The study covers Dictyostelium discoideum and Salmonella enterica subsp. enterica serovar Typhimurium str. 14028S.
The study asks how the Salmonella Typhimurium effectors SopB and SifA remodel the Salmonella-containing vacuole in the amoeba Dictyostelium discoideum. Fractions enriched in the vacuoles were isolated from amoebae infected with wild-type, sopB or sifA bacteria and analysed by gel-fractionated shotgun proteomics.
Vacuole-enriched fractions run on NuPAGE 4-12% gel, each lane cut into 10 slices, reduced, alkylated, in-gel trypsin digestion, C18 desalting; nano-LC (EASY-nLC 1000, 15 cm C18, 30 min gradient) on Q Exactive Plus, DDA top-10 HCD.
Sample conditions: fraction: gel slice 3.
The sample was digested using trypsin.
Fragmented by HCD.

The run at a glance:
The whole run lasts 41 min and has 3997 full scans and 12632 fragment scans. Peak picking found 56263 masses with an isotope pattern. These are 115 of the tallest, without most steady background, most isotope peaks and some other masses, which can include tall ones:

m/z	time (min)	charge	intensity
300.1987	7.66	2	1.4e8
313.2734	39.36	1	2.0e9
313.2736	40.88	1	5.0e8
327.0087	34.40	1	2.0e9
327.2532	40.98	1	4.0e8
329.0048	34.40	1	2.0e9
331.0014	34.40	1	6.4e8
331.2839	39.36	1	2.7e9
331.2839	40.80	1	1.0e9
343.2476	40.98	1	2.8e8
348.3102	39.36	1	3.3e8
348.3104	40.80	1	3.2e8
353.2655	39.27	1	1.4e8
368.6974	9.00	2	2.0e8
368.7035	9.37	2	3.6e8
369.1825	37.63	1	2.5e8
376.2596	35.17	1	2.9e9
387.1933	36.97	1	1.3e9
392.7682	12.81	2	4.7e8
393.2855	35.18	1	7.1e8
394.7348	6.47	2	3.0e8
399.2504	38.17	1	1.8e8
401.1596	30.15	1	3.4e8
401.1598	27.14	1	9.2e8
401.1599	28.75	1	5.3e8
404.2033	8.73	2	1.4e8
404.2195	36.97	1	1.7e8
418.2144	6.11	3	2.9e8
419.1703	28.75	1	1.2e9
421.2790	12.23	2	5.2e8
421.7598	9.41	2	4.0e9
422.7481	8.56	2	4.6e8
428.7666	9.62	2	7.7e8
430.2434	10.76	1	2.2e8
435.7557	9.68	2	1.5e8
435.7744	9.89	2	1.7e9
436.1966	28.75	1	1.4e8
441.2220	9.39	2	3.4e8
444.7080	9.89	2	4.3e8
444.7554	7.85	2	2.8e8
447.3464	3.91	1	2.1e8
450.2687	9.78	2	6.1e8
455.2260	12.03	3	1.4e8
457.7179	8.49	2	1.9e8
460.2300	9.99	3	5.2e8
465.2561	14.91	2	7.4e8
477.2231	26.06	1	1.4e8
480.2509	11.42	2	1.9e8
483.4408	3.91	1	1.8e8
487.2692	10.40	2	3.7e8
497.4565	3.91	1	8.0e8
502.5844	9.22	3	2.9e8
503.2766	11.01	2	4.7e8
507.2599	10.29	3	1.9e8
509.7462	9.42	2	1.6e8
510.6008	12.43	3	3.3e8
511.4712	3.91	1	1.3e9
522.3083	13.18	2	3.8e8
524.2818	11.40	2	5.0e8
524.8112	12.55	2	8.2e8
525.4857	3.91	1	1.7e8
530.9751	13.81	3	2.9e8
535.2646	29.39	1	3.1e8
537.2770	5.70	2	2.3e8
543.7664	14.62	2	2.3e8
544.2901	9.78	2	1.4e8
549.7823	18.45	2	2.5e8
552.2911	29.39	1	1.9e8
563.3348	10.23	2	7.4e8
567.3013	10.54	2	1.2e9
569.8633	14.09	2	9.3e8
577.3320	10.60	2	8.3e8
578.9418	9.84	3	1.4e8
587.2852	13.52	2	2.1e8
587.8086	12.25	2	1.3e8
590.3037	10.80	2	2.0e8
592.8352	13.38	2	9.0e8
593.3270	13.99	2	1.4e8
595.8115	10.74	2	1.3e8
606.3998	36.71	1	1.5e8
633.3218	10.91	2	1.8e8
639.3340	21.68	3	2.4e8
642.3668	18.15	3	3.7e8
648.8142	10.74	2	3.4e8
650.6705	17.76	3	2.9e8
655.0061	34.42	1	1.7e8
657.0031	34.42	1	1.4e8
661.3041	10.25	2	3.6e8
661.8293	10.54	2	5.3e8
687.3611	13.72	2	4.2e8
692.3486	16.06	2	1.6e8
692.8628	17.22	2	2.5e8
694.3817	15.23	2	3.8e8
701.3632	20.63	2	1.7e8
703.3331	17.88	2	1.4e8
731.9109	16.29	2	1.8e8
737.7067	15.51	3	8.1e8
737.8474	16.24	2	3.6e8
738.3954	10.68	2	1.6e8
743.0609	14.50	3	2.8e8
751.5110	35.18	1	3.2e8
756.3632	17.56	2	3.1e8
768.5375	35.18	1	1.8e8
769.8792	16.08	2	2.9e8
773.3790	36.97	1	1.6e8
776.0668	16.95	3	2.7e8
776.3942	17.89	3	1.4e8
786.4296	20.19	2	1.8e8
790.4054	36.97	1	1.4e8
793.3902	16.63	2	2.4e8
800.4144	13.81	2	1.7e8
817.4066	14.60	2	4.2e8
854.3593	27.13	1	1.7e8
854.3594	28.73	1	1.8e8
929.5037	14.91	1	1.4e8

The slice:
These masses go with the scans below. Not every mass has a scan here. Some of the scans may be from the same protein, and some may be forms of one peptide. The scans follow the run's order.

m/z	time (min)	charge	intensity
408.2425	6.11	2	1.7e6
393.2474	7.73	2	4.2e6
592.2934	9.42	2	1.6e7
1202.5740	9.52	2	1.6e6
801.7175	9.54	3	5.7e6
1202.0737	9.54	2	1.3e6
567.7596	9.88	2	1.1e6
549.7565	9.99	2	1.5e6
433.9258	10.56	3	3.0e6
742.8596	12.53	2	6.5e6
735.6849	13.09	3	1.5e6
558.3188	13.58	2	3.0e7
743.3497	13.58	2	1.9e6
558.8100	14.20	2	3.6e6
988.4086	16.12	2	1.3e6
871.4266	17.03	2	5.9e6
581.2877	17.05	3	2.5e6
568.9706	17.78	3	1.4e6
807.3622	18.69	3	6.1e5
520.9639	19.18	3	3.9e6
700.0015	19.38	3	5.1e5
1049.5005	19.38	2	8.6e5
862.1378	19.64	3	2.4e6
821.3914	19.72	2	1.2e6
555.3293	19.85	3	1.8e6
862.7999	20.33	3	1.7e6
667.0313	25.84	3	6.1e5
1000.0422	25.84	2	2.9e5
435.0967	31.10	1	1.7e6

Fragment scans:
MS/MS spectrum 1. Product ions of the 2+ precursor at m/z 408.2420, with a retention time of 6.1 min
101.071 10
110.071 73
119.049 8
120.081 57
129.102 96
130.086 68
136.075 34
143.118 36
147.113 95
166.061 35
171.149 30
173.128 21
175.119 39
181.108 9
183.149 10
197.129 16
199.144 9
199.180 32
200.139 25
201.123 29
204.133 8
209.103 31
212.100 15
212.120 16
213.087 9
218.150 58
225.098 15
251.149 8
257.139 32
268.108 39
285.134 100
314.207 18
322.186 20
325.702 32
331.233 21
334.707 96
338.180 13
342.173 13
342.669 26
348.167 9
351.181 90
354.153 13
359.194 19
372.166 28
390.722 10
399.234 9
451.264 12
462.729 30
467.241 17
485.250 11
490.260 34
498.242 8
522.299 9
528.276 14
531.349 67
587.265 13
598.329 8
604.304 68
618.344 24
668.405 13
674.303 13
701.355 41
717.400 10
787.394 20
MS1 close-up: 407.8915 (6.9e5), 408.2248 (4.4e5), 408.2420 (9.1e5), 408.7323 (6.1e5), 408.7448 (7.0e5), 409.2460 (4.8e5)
Proposed peptides: {"FHSIIAK": "very strong"}
Annotation: 147.113: y1 +K, 218.150: y2 +A, 331.233: y3 +I, 531.349: y5 +SI, 668.405: y6 +H, 334.707: y6²⁺, 285.134: b2 +FH, 372.166: b3 +S, 485.250: b4 +I, 598.329: b5 +I, 129.102: y1-H2O, 130.086: y1-NH3, 200.139: y2-H2O, 201.123: y2-NH3, 314.207: y3-NH3, 325.702: y6-H2O²⁺, 354.153: b3-H2O, 467.241: b4-H2O, 257.139: a2, 399.234: precursor-H2O²⁺, 225.098: int. HS, 338.180: int. HSI, 451.264: int. HSII, 110.071: imm. H, 120.081: imm. F

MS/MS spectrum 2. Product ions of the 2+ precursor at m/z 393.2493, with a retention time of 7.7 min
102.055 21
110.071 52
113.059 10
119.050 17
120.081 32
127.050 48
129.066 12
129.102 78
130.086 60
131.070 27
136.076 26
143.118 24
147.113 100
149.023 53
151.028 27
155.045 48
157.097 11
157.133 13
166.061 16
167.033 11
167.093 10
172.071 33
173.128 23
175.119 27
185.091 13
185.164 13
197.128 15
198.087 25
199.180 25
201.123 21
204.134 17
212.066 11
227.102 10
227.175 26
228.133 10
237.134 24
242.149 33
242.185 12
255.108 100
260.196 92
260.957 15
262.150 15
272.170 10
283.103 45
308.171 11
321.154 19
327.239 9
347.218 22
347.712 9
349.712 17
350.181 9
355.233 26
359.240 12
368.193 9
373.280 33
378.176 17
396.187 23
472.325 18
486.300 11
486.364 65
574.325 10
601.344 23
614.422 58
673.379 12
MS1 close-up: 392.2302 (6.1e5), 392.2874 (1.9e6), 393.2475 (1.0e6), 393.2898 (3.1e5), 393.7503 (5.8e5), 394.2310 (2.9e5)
Proposed peptides: {"GNGALIIK": "moderate"}
Annotation: 147.113: y1 +K, 260.196: y2 +I, 373.280: y3 +I, 486.364: y4 +L, 614.422: y6 +GA, 172.071: b2 +GN, 129.102: y1-H2O, 130.086: y1-NH3, 242.185: y2-H2O, 155.045: b2-NH3, 212.066: b3-NH3, 283.103: b4-NH3, 396.187: b5-NH3, 242.149: int. GAL, 355.233: int. GALI

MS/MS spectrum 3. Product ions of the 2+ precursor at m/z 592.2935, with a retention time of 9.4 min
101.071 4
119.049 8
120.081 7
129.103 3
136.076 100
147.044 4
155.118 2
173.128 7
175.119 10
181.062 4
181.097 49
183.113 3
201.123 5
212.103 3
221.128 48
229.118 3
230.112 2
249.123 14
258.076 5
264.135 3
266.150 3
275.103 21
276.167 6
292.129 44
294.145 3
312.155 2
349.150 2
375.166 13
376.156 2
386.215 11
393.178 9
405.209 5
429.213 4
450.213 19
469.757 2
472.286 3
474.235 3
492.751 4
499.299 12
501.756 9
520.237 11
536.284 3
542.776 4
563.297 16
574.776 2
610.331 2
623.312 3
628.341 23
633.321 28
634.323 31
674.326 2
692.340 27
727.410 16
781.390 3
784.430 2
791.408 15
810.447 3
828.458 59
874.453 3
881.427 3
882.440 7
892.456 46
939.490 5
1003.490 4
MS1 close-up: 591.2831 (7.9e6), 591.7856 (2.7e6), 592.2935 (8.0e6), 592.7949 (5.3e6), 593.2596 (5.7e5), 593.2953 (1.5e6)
Proposed peptides: {"YQTVELGAM(+15.99)R": "very strong"}
Annotation: 175.119: y1 +R, 450.213: y4 +GAM(+15.99), 563.297: y5 +L, 692.340: y6 +E, 892.456: y8 +TV, 292.129: b2 +YQ, 393.178: b3 +T, 386.215: y4-CH4SO, 499.299: y5-CH4SO, 628.341: y6-CH4SO, 674.326: y6-H2O, 727.410: y7-CH4SO, 828.458: y8-CH4SO, 874.453: y8-H2O, 1003.490: y9-NH3, 501.756: y9-H2O²⁺, 275.103: b2-NH3, 375.166: b3-H2O, 474.235: b4-H2O, 264.135: a2, 173.128: int. TV-CO, 183.113: int. TV-H2O, 201.123: int. TV, 212.103: int. QT-H2O, 229.118: int. VE, 230.112: int. QT, 101.071: imm. Q, 136.076: imm. Y

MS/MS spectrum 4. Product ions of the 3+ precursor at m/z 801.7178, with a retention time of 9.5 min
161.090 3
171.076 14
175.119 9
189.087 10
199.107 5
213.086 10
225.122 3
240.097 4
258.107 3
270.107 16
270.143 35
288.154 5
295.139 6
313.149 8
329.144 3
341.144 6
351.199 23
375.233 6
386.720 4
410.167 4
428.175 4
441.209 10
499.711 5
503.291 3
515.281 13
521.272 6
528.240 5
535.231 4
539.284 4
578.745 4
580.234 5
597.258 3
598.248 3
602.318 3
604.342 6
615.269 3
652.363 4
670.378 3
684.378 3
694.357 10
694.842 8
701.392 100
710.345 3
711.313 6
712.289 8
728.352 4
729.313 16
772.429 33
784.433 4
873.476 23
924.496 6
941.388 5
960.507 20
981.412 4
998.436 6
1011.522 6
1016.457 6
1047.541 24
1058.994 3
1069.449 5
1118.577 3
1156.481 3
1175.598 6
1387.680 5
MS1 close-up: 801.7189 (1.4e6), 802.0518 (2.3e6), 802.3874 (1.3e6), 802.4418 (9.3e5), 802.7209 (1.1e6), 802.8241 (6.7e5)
Proposed peptides: {"STVPTNQSSNPDGASSTAPTQSLR": "very strong"}
Annotation: 175.119: y1 +R, 375.233: y3 +SL, 503.291: y4 +Q, 604.342: y5 +T, 701.392: y6 +P, 351.199: y6²⁺, 772.429: y7 +A, 386.720: y7²⁺, 873.476: y8 +T, 960.507: y9 +S, 1047.541: y10 +S, 1118.577: y11 +A, 1175.598: y12 +G, 1387.680: y14 +PD, 189.087: b2 +ST, 288.154: b3 +V, 728.352: b7, 1016.457: b10 +SSN, 171.076: b2-H2O, 270.143: b3-H2O, 710.345: b7-H2O, 161.090: a2, 199.107: int. PT, 213.086: int. PD, 270.107: int. PDG, 295.139: int. PTN-H2O, 313.149: int. PTN, 341.144: int. PDGA, 428.175: int. PDGAS, 441.209: int. PTNQ, 528.240: int. PTNQS, 615.269: int. PTNQSS

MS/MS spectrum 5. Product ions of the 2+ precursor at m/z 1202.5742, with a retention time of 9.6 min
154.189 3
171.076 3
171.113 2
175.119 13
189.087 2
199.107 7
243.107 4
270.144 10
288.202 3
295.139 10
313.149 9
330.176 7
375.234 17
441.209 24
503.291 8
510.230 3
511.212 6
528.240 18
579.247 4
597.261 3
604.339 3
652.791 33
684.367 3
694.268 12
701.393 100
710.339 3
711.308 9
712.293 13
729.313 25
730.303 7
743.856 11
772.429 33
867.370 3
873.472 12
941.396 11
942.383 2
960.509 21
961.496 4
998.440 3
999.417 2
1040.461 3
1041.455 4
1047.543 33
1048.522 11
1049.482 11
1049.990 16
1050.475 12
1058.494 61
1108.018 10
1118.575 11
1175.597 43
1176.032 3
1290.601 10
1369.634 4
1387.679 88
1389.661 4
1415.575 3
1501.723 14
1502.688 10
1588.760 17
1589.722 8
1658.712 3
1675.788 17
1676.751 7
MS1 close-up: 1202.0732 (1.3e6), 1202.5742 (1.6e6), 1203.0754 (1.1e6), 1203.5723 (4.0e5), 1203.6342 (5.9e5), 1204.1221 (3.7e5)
Proposed peptides: {"STVPTNQSSNPDGASSTAPTQSLR with an M+1 precursor": "very strong"}
Annotation: 175.119: y1 +R, 288.202: y2 +L, 375.234: y3 +S, 503.291: y4 +Q, 604.339: y5 +T, 701.393: y6 +P, 772.429: y7 +A, 873.472: y8 +T, 960.509: y9 +S, 1047.543: y10 +S, 1118.575: y11 +A, 1175.597: y12 +G, 1387.679: y14 +PD, 1501.723: y15 +N, 1588.760: y16 +S, 1675.788: y17 +S, 1058.494: y21²⁺, 189.087: b2 +ST, 684.367: y6-NH3, 1049.482: y21-H2O²⁺, 1049.990: y21-NH3²⁺, 171.076: b2-H2O, 270.144: b3-H2O, 710.339: b7-H2O, 171.113: int. PT-CO, 199.107: int. PT, 243.107: int. NQ, 295.139: int. PTN-H2O, 313.149: int. PTN, 441.209: int. PTNQ, 528.240: int. PTNQS

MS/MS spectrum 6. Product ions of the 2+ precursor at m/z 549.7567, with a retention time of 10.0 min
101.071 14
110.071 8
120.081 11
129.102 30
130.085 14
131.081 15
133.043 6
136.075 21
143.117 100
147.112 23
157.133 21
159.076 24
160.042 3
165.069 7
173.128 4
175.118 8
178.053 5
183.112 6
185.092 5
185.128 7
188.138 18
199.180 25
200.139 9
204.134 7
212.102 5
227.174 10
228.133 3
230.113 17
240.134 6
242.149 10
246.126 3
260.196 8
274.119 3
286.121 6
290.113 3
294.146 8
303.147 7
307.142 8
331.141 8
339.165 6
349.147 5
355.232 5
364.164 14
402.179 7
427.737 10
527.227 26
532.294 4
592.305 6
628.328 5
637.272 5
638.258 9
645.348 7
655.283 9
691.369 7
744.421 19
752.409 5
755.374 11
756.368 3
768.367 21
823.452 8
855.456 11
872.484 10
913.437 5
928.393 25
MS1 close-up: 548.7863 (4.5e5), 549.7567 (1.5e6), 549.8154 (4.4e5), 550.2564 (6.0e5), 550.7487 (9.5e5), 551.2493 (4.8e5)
Proposed peptides: {"(+57.02)-LC(+57.02)LQYGC(+57.02)K": "strong"}
Annotation: 147.112: y1 +K, 307.142: y2 +C(+57.02), 364.164: y3 +G, 527.227: y4 +Y, 655.283: y5 +Q, 768.367: y6 +L, 928.393: y7 +C(+57.02), 331.141: b2 +(+57.02)-LC(+57.02), 129.102: y1-H2O, 130.085: y1-NH3, 290.113: y2-NH3, 638.258: y5-NH3, 143.117: a1, 303.147: a2, 349.147: int. QYG, 402.179: int. C(+57.02)LQ, 101.071: imm. Q, 133.043: imm. C(cam), 136.075: imm. Y

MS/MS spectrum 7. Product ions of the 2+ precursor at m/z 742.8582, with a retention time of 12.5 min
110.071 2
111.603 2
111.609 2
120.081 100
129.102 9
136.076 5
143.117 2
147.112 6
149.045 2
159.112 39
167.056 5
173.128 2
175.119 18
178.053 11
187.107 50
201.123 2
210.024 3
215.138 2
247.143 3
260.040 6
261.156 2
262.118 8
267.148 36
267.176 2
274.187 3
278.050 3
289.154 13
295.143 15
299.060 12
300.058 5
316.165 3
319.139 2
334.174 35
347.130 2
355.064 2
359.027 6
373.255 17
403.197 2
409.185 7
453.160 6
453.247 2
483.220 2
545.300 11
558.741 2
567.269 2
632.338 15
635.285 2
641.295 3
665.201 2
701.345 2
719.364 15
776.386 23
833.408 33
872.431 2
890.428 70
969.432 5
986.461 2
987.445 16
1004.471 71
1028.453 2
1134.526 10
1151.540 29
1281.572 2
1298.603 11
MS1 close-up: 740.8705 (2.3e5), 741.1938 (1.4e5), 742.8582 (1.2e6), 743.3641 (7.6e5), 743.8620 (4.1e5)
Proposed peptides: {"SVFFNGGGSSGDVVR": "very strong"}
Annotation: 175.119: y1 +R, 274.187: y2 +V, 373.255: y3 +V, 545.300: y5 +GD, 632.338: y6 +S, 719.364: y7 +S, 776.386: y8 +G, 833.408: y9 +G, 890.428: y10 +G, 1004.471: y11 +N, 1151.540: y12 +F, 1298.603: y13 +F, 187.107: b2 +SV, 334.174: b3 +F, 986.461: y11-H2O, 987.445: y11-NH3, 567.269: y12-H2O²⁺, 1281.572: y13-NH3, 641.295: y13-NH3²⁺, 316.165: b3-H2O, 635.285: b6-NH3, 159.112: a2, 247.143: int. VF, 262.118: int. FN, 267.148: int. FF-CO, 295.143: int. FF, 319.139: int. FNG, 409.185: int. FFN, 120.081: imm. F

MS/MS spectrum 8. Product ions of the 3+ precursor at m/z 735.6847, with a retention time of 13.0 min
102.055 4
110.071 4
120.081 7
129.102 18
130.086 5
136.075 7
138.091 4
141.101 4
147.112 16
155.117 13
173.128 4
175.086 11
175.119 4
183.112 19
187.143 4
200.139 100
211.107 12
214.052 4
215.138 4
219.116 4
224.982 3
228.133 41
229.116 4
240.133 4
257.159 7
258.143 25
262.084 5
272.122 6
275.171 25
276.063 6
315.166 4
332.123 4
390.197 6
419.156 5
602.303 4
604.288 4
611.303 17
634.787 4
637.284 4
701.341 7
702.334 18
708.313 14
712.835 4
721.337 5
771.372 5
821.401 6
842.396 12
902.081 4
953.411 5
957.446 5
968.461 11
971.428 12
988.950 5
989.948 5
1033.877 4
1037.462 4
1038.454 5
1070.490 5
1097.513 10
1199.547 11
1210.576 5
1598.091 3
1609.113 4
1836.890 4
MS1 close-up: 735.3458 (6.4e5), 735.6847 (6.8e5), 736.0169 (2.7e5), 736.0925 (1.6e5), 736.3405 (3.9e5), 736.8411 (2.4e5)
Proposed peptides: {"NLSTTM(+15.99)VEIEVEHTDVDQK with an M+1 precursor": "very strong"}
Annotation: 147.112: y1 +K, 275.171: y2 +Q, 138.091: y2²⁺, 390.197: y3 +D, 604.288: y5 +DV, 842.396: y7 +HT, 971.428: y8 +E, 1070.490: y9 +V, 1199.547: y10 +E, 721.337: y12²⁺ +EI, 988.950: y17²⁺, 228.133: b2 +NL, 315.166: b3 +S, 129.102: y1-H2O, 130.086: y1-NH3, 257.159: y2-H2O, 258.143: y2-NH3, 953.411: y8-H2O, 712.835: y12-NH3²⁺, 211.107: b2-NH3, 200.139: a2, 229.116: int. VE, 102.055: imm. E, 110.071: imm. H

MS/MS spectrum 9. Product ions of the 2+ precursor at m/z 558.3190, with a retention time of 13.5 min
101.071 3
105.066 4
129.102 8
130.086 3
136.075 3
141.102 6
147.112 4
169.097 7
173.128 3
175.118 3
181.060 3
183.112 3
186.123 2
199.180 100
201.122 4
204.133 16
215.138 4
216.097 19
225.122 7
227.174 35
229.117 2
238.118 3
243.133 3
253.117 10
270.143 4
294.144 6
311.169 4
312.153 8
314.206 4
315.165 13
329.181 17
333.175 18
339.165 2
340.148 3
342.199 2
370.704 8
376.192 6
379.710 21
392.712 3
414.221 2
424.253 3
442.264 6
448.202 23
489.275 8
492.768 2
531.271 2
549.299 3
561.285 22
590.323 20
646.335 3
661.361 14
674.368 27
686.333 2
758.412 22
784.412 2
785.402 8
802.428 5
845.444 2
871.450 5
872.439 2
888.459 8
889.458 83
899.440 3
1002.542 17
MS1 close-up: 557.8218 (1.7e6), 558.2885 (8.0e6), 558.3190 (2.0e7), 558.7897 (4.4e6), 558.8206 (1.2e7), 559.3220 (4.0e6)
Proposed peptides: {"ILSQLLDEGK": "very strong"}
Annotation: 147.112: y1 +K, 204.133: y2 +G, 333.175: y3 +E, 448.202: y4 +D, 561.285: y5 +L, 674.368: y6 +L, 802.428: y7 +Q, 889.458: y8 +S, 1002.542: y9 +L, 227.174: b2 +IL, 314.206: b3 +S, 442.264: b4 +Q, 129.102: y1-H2O, 130.086: y1-NH3, 186.123: y2-H2O, 315.165: y3-H2O, 784.412: y7-H2O, 785.402: y7-NH3, 392.712: y7-H2O²⁺, 871.450: y8-H2O, 872.439: y8-NH3, 492.768: y9-H2O²⁺, 424.253: b4-H2O, 199.180: a2, 173.128: int. LS-CO, 183.112: int. LS-H2O, 201.122: int. LS, 216.097: int. SQ, 229.117: int. LD, 311.169: int. LSQ-H2O, 329.181: int. LSQ, 342.199: int. LLD, 101.071: imm. Q

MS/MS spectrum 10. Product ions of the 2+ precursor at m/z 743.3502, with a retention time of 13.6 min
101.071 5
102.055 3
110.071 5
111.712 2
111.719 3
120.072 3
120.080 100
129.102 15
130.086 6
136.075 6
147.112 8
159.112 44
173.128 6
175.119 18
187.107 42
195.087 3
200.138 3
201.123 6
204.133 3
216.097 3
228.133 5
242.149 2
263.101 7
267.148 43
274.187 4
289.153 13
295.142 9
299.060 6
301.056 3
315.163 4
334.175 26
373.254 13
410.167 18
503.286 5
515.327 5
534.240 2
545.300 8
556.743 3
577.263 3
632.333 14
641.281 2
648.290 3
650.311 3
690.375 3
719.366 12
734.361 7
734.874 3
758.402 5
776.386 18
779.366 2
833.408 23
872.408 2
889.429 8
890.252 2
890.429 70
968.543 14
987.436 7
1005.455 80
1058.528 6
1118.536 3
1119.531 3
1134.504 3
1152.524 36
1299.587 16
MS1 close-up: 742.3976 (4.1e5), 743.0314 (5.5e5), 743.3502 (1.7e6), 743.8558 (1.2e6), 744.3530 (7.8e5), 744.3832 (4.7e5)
Relative to scan 7, this peptide measures about 0.98 Da heavier. The peaks in common include that scan's y2, y3, y5, y6, y7, y8, y9 and y10. Moved by the same mass: scan 7's y11 to 1005.455, y12 to 1152.524, y13 to 1299.587.
Proposed peptides: {"SVFFN(+0.98)GGGSSGDVVR": "very strong"}
Annotation: 175.119: y1 +R, 274.187: y2 +V, 373.254: y3 +V, 545.300: y5 +GD, 632.333: y6 +S, 719.366: y7 +S, 776.386: y8 +G, 833.408: y9 +G, 890.429: y10 +G, 1005.455: y11 +N(+0.98), 1152.524: y12 +F, 1299.587: y13 +F, 187.107: b2 +SV, 334.175: b3 +F, 987.436: y11-H2O, 1134.504: y12-H2O, 159.112: a2, 263.101: int. FN(+0.98), 267.148: int. FF-CO, 295.142: int. FF, 410.167: int. FFN(+0.98), 120.080: imm. F

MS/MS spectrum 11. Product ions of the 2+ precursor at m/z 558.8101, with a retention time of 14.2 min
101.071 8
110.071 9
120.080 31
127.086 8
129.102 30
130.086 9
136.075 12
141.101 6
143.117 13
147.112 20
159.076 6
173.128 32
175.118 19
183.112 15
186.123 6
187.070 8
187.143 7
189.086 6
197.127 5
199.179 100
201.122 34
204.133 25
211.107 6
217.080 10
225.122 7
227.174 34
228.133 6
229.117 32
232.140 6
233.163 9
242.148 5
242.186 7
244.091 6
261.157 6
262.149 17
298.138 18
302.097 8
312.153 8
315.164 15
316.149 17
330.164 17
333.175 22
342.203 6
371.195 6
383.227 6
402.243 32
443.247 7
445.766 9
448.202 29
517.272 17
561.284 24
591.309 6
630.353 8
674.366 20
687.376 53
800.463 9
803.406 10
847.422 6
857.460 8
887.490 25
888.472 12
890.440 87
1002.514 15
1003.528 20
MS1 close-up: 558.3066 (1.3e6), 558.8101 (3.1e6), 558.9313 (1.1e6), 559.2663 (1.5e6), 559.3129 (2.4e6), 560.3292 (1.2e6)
Relative to scan 9, the neutral mass is about 0.98 Da heavier. Shared peaks include that scan's b2, y1, y2, y3, y4, y5 and y6. Moved by the same mass: that scan's b4 to 443.247, y7 to 803.406, y8 to 890.440, y9 to 1003.528.
Proposed peptides: {"ILSQ(+0.98)LLDEGK": "very strong"}
Annotation: 147.112: y1 +K, 204.133: y2 +G, 333.175: y3 +E, 448.202: y4 +D, 561.284: y5 +L, 674.366: y6 +L, 803.406: y7 +Q(+0.98), 890.440: y8 +S, 1003.528: y9 +L, 227.174: b2 +IL, 443.247: b4 +SQ(+0.98), 129.102: y1-H2O, 130.086: y1-NH3, 186.123: y2-H2O, 315.164: y3-H2O, 316.149: y3-NH3, 199.179: a2, 159.076: int. EG-CO, 173.128: int. LS-CO, 183.112: int. LS-H2O, 187.070: int. EG, 189.086: int. SQ(+0.98)-CO, 201.122: int. LS, 217.080: int. SQ(+0.98), 229.117: int. LD, 302.097: int. DEG, 312.153: int. LSQ(+0.98)-H2O, 330.164: int. LSQ(+0.98), 342.203: int. LLD

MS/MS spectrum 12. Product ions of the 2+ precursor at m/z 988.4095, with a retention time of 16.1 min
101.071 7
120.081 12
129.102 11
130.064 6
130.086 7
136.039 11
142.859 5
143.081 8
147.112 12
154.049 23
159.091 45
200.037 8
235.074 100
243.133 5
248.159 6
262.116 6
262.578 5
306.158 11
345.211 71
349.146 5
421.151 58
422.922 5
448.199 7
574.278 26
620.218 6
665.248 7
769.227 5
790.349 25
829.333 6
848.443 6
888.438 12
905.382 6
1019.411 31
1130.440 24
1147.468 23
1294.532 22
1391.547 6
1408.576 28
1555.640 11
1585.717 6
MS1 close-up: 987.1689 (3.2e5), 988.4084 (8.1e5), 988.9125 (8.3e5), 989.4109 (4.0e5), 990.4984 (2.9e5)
Proposed peptides: {"SM(+15.99)WFNFQNDTDNDPTK": "very strong"}
Annotation: 147.112: y1 +K, 248.159: y2 +T, 345.211: y3 +P, 574.278: y5 +ND, 790.349: y7 +TD, 905.382: y8 +D, 1019.411: y9 +N, 1147.468: y10 +Q, 1294.532: y11 +F, 1408.576: y12 +N, 1555.640: y13 +F, 235.074: b2 +SM(+15.99), 421.151: b3 +W, 829.333: b6 +FNF, 129.102: y1-H2O, 130.086: y1-NH3, 1130.440: y10-NH3, 1391.547: y12-NH3, 665.248: b5-NH3, 262.116: int. FN, 101.071: imm. Q, 120.081: imm. F, 159.091: imm. W

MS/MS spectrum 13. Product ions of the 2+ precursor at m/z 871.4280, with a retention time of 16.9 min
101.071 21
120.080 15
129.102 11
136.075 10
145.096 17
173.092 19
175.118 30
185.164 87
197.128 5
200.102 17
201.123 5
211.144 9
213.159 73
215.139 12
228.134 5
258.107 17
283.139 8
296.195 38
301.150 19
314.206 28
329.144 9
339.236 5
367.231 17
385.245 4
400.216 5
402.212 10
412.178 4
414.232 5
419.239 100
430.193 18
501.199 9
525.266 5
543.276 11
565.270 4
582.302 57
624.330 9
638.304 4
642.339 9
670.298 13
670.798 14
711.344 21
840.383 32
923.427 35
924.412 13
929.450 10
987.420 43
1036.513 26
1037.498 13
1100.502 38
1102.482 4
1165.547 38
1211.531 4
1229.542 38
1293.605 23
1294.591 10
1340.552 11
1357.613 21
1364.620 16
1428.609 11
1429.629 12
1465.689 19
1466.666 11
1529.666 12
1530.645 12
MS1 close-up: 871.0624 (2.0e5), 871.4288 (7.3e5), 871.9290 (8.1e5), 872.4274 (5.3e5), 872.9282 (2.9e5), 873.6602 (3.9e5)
Proposed peptides: {"VLTAQEIM(+15.99)EEYPFR": "very strong"}
Annotation: 175.118: y1 +R, 419.239: y3 +PF, 582.302: y4 +Y, 711.344: y5 +E, 840.383: y6 +E, 987.420: y7 +M(+15.99), 1100.502: y8 +I, 1229.542: y9 +E, 1357.613: y10 +Q, 213.159: b2 +VL, 314.206: b3 +T, 385.245: b4 +A, 642.339: b6 +QE, 402.212: y3-NH3, 565.270: y4-NH3, 923.427: y7-CH4SO, 1165.547: y9-CH4SO, 1211.531: y9-H2O, 1293.605: y10-CH4SO, 670.298: y10-H2O²⁺, 670.798: y10-NH3²⁺, 1465.689: y12-CH4SO, 296.195: b3-H2O, 367.231: b4-H2O, 624.330: b6-H2O, 185.164: a2, 145.096: int. TA-CO, 173.092: int. TA, 197.128: int. LT-H2O, 200.102: int. AQ, 215.139: int. LT, 258.107: int. QE, 283.139: int. TAQ-H2O, 301.150: int. TAQ, 329.144: int. AQE, 414.232: int. LTAQ, 430.193: int. TAQE, 101.071: imm. Q, 120.080: imm. F, 136.075: imm. Y

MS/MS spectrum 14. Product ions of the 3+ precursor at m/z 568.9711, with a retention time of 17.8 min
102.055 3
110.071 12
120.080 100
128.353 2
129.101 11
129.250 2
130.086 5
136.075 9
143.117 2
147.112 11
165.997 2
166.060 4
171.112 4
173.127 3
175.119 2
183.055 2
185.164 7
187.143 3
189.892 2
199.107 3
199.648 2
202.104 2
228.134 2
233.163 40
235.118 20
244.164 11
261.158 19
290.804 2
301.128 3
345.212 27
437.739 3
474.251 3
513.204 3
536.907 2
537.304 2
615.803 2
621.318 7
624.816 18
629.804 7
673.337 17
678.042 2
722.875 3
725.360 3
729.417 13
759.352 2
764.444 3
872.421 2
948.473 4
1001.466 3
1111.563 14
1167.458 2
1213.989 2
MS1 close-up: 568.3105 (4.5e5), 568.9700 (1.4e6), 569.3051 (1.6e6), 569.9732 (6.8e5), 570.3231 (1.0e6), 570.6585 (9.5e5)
Proposed peptides: {"FLVPHYDLVFEPTK": "very strong"}
Annotation: 147.112: y1 +K, 345.212: y3 +PT, 474.251: y4 +E, 621.318: y5 +F, 1111.563: y9, 624.816: y10²⁺ +H, 673.337: y11²⁺ +P, 722.875: y12²⁺ +V, 261.158: b2 +FL, 872.421: b7, 129.101: y1-H2O, 130.086: y1-NH3, 615.803: y10-H2O²⁺, 233.163: a2, 171.112: int. PT-CO, 199.107: int. PT, 235.118: int. PH, 301.128: int. HY, 513.204: int. PHYD, 725.360: int. PHYDLV, 102.055: imm. E, 110.071: imm. H, 120.080: imm. F, 136.075: imm. Y

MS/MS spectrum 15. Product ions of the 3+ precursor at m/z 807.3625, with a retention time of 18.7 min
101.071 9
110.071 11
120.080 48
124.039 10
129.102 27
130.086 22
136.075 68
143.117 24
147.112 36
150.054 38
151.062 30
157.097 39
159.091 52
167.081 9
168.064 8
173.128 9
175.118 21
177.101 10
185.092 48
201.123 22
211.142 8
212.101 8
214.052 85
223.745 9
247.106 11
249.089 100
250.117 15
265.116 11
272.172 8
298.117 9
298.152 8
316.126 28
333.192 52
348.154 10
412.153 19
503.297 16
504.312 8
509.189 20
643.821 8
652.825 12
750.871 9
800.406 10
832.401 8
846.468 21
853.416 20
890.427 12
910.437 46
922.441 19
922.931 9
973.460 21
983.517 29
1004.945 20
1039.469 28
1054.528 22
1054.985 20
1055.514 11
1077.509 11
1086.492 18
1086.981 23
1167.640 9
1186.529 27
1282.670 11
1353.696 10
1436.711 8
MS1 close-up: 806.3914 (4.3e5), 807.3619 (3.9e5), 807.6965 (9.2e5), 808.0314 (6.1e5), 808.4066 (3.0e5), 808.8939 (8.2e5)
Proposed peptides: {"TM(+15.99)YTEDYM(+15.99)ADLAHETLGLWK": "very strong"}
Annotation: 147.112: y1 +K, 333.192: y2 +W, 503.297: y4 +GL, 846.468: y7 +ETL, 983.517: y8 +H, 1167.640: y10 +LA, 1282.670: y11 +D, 1353.696: y12 +A, 750.871: y13²⁺ +M(+15.99), 832.401: y14²⁺ +Y, 1004.945: y17²⁺ +TED, 1086.492: y18²⁺ +Y, 249.089: b2 +TM(+15.99), 412.153: b3 +Y, 129.102: y1-H2O, 130.086: y1-NH3, 800.406: y14-CH4SO²⁺, 1077.509: y18-H2O²⁺, 185.092: b2-CH4SO, 348.154: b3-CH4SO, 110.071: imm. H, 136.075: imm. Y, 159.091: imm. W

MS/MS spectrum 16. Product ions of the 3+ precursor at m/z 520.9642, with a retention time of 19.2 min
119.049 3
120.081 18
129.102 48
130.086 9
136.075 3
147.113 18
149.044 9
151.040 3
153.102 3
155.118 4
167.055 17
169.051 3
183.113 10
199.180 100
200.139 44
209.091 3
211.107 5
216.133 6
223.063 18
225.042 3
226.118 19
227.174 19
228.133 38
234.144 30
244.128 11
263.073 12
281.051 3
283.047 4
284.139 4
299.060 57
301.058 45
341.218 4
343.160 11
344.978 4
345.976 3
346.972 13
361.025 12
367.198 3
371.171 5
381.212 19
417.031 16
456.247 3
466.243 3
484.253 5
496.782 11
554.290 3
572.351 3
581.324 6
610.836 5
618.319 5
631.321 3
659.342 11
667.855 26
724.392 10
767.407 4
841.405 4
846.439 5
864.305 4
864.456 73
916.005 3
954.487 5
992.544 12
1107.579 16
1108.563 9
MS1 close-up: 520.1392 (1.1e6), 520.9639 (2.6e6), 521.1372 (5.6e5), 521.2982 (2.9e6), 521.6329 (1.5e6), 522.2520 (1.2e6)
Proposed peptides: {"LLNLDKPWSLFSK": "very strong"}
Annotation: 147.113: y1 +K, 234.144: y2 +S, 381.212: y3 +F, 581.324: y5 +SL, 767.407: y6 +W, 864.456: y7 +P, 992.544: y8 +K, 496.782: y8²⁺, 1107.579: y9 +D, 554.290: y9²⁺, 610.836: y10²⁺ +L, 667.855: y11²⁺ +N, 724.392: y12²⁺ +L, 227.174: b2 +LL, 341.218: b3 +N, 129.102: y1-H2O, 130.086: y1-NH3, 216.133: y2-H2O, 846.439: y7-H2O, 659.342: y11-NH3²⁺, 199.180: a2, 200.139: int. LN-CO, 228.133: int. LN, 244.128: int. DK, 284.139: int. PW, 343.160: int. NLD, 371.171: int. PWS, 484.253: int. PWSL, 631.321: int. PWSLF, 120.081: imm. F

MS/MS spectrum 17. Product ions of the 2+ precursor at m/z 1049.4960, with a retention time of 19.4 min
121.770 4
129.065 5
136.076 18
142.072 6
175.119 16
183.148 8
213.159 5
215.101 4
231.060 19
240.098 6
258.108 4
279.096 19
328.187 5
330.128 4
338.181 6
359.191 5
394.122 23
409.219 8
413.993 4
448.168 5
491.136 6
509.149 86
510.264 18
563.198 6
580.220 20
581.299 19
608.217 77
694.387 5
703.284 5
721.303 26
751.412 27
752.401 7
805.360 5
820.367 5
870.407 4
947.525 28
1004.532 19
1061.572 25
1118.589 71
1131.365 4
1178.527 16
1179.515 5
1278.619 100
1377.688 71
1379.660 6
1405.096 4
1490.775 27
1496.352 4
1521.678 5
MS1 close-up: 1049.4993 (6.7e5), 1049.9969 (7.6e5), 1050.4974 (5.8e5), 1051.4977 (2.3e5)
Proposed peptides: {"DDYDVIVC(+57.02)GGGPVGLATAYR": "very strong"}
Annotation: 175.119: y1 +R, 338.181: y2 +Y, 409.219: y3 +A, 510.264: y4 +T, 581.299: y5 +A, 694.387: y6 +L, 751.412: y7 +G, 947.525: y9 +PV, 1061.572: y11 +GG, 1118.589: y12 +G, 1278.619: y13 +C(+57.02), 1377.688: y14 +V, 1490.775: y15 +I, 231.060: b2 +DD, 394.122: b3 +Y, 509.149: b4 +D, 608.217: b5 +V, 721.303: b6 +I, 820.367: b7 +V, 491.136: b4-H2O, 703.284: b6-H2O, 580.220: a5, 213.159: int. VI, 215.101: int. DV, 279.096: int. DY, 328.187: int. DVI, 136.076: imm. Y

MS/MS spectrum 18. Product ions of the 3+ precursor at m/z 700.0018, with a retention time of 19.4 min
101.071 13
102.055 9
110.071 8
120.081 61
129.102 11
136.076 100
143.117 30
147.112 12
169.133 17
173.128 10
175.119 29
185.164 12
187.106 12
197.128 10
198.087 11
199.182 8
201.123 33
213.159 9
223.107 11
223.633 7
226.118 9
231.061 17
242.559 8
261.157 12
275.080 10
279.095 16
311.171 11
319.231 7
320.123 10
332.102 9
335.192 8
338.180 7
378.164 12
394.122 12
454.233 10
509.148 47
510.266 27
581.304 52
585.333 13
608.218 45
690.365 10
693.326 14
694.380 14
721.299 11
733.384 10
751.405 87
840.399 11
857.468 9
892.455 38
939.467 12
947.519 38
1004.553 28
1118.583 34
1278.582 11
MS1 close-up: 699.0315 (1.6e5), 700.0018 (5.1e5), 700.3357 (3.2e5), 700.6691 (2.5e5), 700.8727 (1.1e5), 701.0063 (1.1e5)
Same neutral mass as scan 17, in a different charge state and at about the same time. The peaks in common include scan 17's y1, y2, y4, y5, y6, y7, y9 and y12.
Proposed peptides: {"DDYDVIVC(+57.02)GGGPVGLATAYR": "very strong"}
Annotation: 175.119: y1 +R, 338.180: y2 +Y, 510.266: y4 +TA, 581.304: y5 +A, 694.380: y6 +L, 751.405: y7 +G, 947.519: y9 +PV, 1004.553: y10 +G, 1118.583: y12 +GG, 231.061: b2 +DD, 394.122: b3 +Y, 509.148: b4 +D, 608.218: b5 +V, 721.299: b6 +I, 733.384: y7-H2O, 169.133: int. PV-CO, 185.164: int. VI-CO, 197.128: int. PV, 213.159: int. VI, 275.080: int. C(+57.02)GG, 279.095: int. DY, 311.171: int. GGPV, 332.102: int. C(+57.02)GGG, 378.164: int. YDV, 136.076: imm. Y

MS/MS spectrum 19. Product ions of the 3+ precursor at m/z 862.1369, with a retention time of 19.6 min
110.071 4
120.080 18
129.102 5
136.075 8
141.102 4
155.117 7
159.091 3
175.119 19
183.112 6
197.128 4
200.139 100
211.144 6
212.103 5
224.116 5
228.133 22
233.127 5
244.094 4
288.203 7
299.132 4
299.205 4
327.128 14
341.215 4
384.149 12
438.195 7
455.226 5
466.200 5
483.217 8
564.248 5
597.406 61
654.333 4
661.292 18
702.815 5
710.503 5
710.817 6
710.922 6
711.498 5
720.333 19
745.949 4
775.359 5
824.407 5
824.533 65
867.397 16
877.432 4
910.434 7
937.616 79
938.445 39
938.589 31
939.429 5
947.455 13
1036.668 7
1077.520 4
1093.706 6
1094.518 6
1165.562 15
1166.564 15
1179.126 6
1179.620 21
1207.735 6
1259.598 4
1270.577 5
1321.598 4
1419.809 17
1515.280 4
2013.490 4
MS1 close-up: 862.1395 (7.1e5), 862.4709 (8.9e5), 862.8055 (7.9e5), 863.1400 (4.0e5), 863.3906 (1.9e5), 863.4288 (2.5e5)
Proposed peptides: {"NIPSNHQGVFAPDNGVINLPLVLR": "very strong"}
Annotation: 175.119: y1 +R, 288.203: y2 +L, 597.406: y5 +PLV, 299.205: y5²⁺, 710.503: y6 +L, 824.533: y7 +N, 937.616: y8 +I, 1036.668: y9 +V, 1093.706: y10 +G, 1207.735: y11 +N, 1419.809: y13 +PD, 745.949: y14²⁺ +A, 1179.126: y22²⁺, 228.133: b2 +NI, 947.455: b9, 1094.518: b10 +F, 1165.562: b11 +A, 824.407: b16²⁺, 1077.520: b10-NH3, 200.139: a2, 211.144: int. IP, 299.132: int. PSN, 327.128: int. PDN, 341.215: int. INL, 384.149: int. PDNG, 483.217: int. PDNGV, 564.248: int. PSNHQ, 110.071: imm. H, 120.080: imm. F, 1166.564: b11 M+1

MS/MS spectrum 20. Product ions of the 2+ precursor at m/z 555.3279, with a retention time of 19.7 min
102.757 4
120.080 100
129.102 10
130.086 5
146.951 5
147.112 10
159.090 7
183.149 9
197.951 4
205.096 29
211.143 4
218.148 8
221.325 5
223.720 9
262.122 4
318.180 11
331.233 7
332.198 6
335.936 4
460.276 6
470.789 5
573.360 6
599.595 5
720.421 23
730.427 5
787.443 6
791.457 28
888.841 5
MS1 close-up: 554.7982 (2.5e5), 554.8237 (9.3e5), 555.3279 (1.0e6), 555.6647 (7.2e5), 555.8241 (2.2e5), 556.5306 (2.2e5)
Proposed peptides: {"FGLAFIELAK with an M+1 precursor": "very strong"}
Annotation: 147.112: y1 +K, 218.148: y2 +A, 331.233: y3 +L, 460.276: y4 +E, 573.360: y5 +I, 720.421: y6 +F, 791.457: y7 +A, 205.096: b2 +FG, 318.180: b3 +L, 129.102: y1-H2O, 130.086: y1-NH3, 332.198: int. LAF, 120.080: imm. F

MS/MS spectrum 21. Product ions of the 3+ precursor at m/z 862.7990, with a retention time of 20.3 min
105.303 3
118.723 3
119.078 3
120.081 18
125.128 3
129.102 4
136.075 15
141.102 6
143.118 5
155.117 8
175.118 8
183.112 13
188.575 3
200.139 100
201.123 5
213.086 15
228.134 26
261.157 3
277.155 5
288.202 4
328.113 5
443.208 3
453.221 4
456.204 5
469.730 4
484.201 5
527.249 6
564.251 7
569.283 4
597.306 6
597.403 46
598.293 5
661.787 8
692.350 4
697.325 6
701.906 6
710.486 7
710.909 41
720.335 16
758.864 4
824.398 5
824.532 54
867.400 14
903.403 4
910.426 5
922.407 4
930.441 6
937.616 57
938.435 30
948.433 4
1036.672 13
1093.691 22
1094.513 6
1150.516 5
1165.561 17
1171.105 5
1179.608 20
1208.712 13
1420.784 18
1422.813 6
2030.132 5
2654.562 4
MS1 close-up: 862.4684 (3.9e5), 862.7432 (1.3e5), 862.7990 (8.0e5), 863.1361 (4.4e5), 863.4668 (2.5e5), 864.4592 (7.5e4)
Proposed peptides: {"NIPSNHQGVFAPDN(+0.98)GVINLPLVLR with an M+1 precursor": "strong"}
Annotation: 175.118: y1 +R, 288.202: y2 +L, 597.403: y5 +PLV, 710.486: y6 +L, 824.532: y7 +N, 937.616: y8 +I, 1036.672: y9 +V, 1093.691: y10 +G, 1208.712: y11 +N(+0.98), 1420.784: y13 +PD, 710.909: y13²⁺, 1179.608: y22²⁺, 228.134: b2 +NI, 1094.513: b10, 1165.561: b11 +A, 938.435: b18²⁺, 701.906: y13-H2O²⁺, 1171.105: y22-NH3²⁺, 930.441: b9-NH3, 200.139: a2, 213.086: int. PD, 328.113: int. PDN(+0.98), 484.201: int. PDN(+0.98)GV, 564.251: int. PSNHQ, 120.081: imm. F

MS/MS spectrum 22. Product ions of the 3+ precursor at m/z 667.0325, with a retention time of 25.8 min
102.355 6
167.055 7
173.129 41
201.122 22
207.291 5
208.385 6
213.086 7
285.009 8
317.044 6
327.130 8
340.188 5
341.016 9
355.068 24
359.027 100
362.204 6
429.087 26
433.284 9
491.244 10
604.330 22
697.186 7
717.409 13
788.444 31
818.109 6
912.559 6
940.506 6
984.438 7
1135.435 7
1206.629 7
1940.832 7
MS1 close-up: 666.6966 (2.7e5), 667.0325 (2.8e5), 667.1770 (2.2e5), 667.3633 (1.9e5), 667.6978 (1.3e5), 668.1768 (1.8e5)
Proposed peptides: {"SITPDNIQDLLALLEQSK with an M+1 precursor": "strong"}
Annotation: 362.204: y3 +QSK, 491.244: y4 +E, 604.330: y5 +L, 717.409: y6 +L, 788.444: y7 +A, 201.122: b2 +SI, 173.129: a2, 327.130: int. PDN

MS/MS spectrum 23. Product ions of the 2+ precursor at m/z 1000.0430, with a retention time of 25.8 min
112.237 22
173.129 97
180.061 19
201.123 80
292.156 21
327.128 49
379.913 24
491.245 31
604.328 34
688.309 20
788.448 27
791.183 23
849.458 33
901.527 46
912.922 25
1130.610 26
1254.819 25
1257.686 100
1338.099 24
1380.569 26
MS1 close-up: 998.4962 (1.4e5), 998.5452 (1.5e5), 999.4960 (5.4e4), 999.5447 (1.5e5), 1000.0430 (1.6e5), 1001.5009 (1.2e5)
Proposed peptides: {"SITPDNIQDLLALLEQSK with an M+1 precursor": "strong"}
Annotation: 491.245: y4, 604.328: y5 +L, 788.448: y7 +AL, 901.527: y8 +L, 1257.686: y11 +QDL, 201.123: b2 +SI, 173.129: a2, 327.128: int. PDN

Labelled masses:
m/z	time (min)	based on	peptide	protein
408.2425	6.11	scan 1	FHSIIAK	DDB_G0291301
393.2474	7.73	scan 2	GNGALIIK (uncertain)	DDB_G0291301, if the peptide is right
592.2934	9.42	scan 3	YQTVELGAM(+15.99)R	DDB_G0291301
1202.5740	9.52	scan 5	STVPTNQSSNPDGASSTAPTQSLR with an M+1 precursor	DDB_G0291301
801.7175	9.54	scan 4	STVPTNQSSNPDGASSTAPTQSLR	DDB_G0291301
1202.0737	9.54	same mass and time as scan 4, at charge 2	STVPTNQSSNPDGASSTAPTQSLR	DDB_G0291301
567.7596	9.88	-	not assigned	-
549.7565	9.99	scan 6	(+57.02)-LC(+57.02)LQYGC(+57.02)K	DDB_G0291301
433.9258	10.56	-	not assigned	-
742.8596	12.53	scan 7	SVFFNGGGSSGDVVR	DDB_G0291301
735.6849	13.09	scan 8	NLSTTM(+15.99)VEIEVEHTDVDQK with an M+1 precursor	DDB_G0291301
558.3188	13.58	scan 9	ILSQLLDEGK	DDB_G0291301
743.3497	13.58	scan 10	SVFFN(+0.98)GGGSSGDVVR	DDB_G0291301
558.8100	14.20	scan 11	ILSQ(+0.98)LLDEGK	DDB_G0291301
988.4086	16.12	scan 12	SM(+15.99)WFNFQNDTDNDPTK	DDB_G0291301
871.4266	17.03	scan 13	VLTAQEIM(+15.99)EEYPFR	DDB_G0291301
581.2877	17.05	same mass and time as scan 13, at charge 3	VLTAQEIM(+15.99)EEYPFR	DDB_G0291301
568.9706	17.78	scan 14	FLVPHYDLVFEPTK	Uncharacterized protein (Q55G82)
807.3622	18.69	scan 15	TM(+15.99)YTEDYM(+15.99)ADLAHETLGLWK	DDB_G0291301
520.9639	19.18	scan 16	LLNLDKPWSLFSK	DDB_G0291301
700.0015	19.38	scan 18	DDYDVIVC(+57.02)GGGPVGLATAYR	DDB_G0291301
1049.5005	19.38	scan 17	DDYDVIVC(+57.02)GGGPVGLATAYR	DDB_G0291301
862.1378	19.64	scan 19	NIPSNHQGVFAPDNGVINLPLVLR	DDB_G0291301
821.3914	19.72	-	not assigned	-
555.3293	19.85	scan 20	FGLAFIELAK with an M+1 precursor	Uncharacterized protein (Q55G82)
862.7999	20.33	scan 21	NIPSNHQGVFAPDN(+0.98)GVINLPLVLR with an M+1 precursor	DDB_G0291301
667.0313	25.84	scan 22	SITPDNIQDLLALLEQSK with an M+1 precursor	Uncharacterized protein (Q55G82)
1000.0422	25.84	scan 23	SITPDNIQDLLALLEQSK with an M+1 precursor	Uncharacterized protein (Q55G82)
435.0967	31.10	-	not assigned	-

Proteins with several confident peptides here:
- Scans 1, 3, 4, 5, 6, 7, 8, 9, 10, 11, 12, 13, 15, 16, 17, 18, 19 and 21: 13 peptides of Putative bifunctional amine oxidase DDB_G0291301 (DDB_G0291301, Q54EW2). These scans cover residues 7-26, 40-54, 58-77, 127-164, 169-176, 188-206, 263-278, 386-395, 445-468, 486-492, 557-566 and 576-588 of its 1080 residues. Scan 2 may belong here too.
- Scans 14, 20, 22 and 23: 3 peptides of Uncharacterized protein (DDB_G0267776, Q55G82). These scans cover residues 544-557, 662-679 and 1317-1326 of its 1426 residues.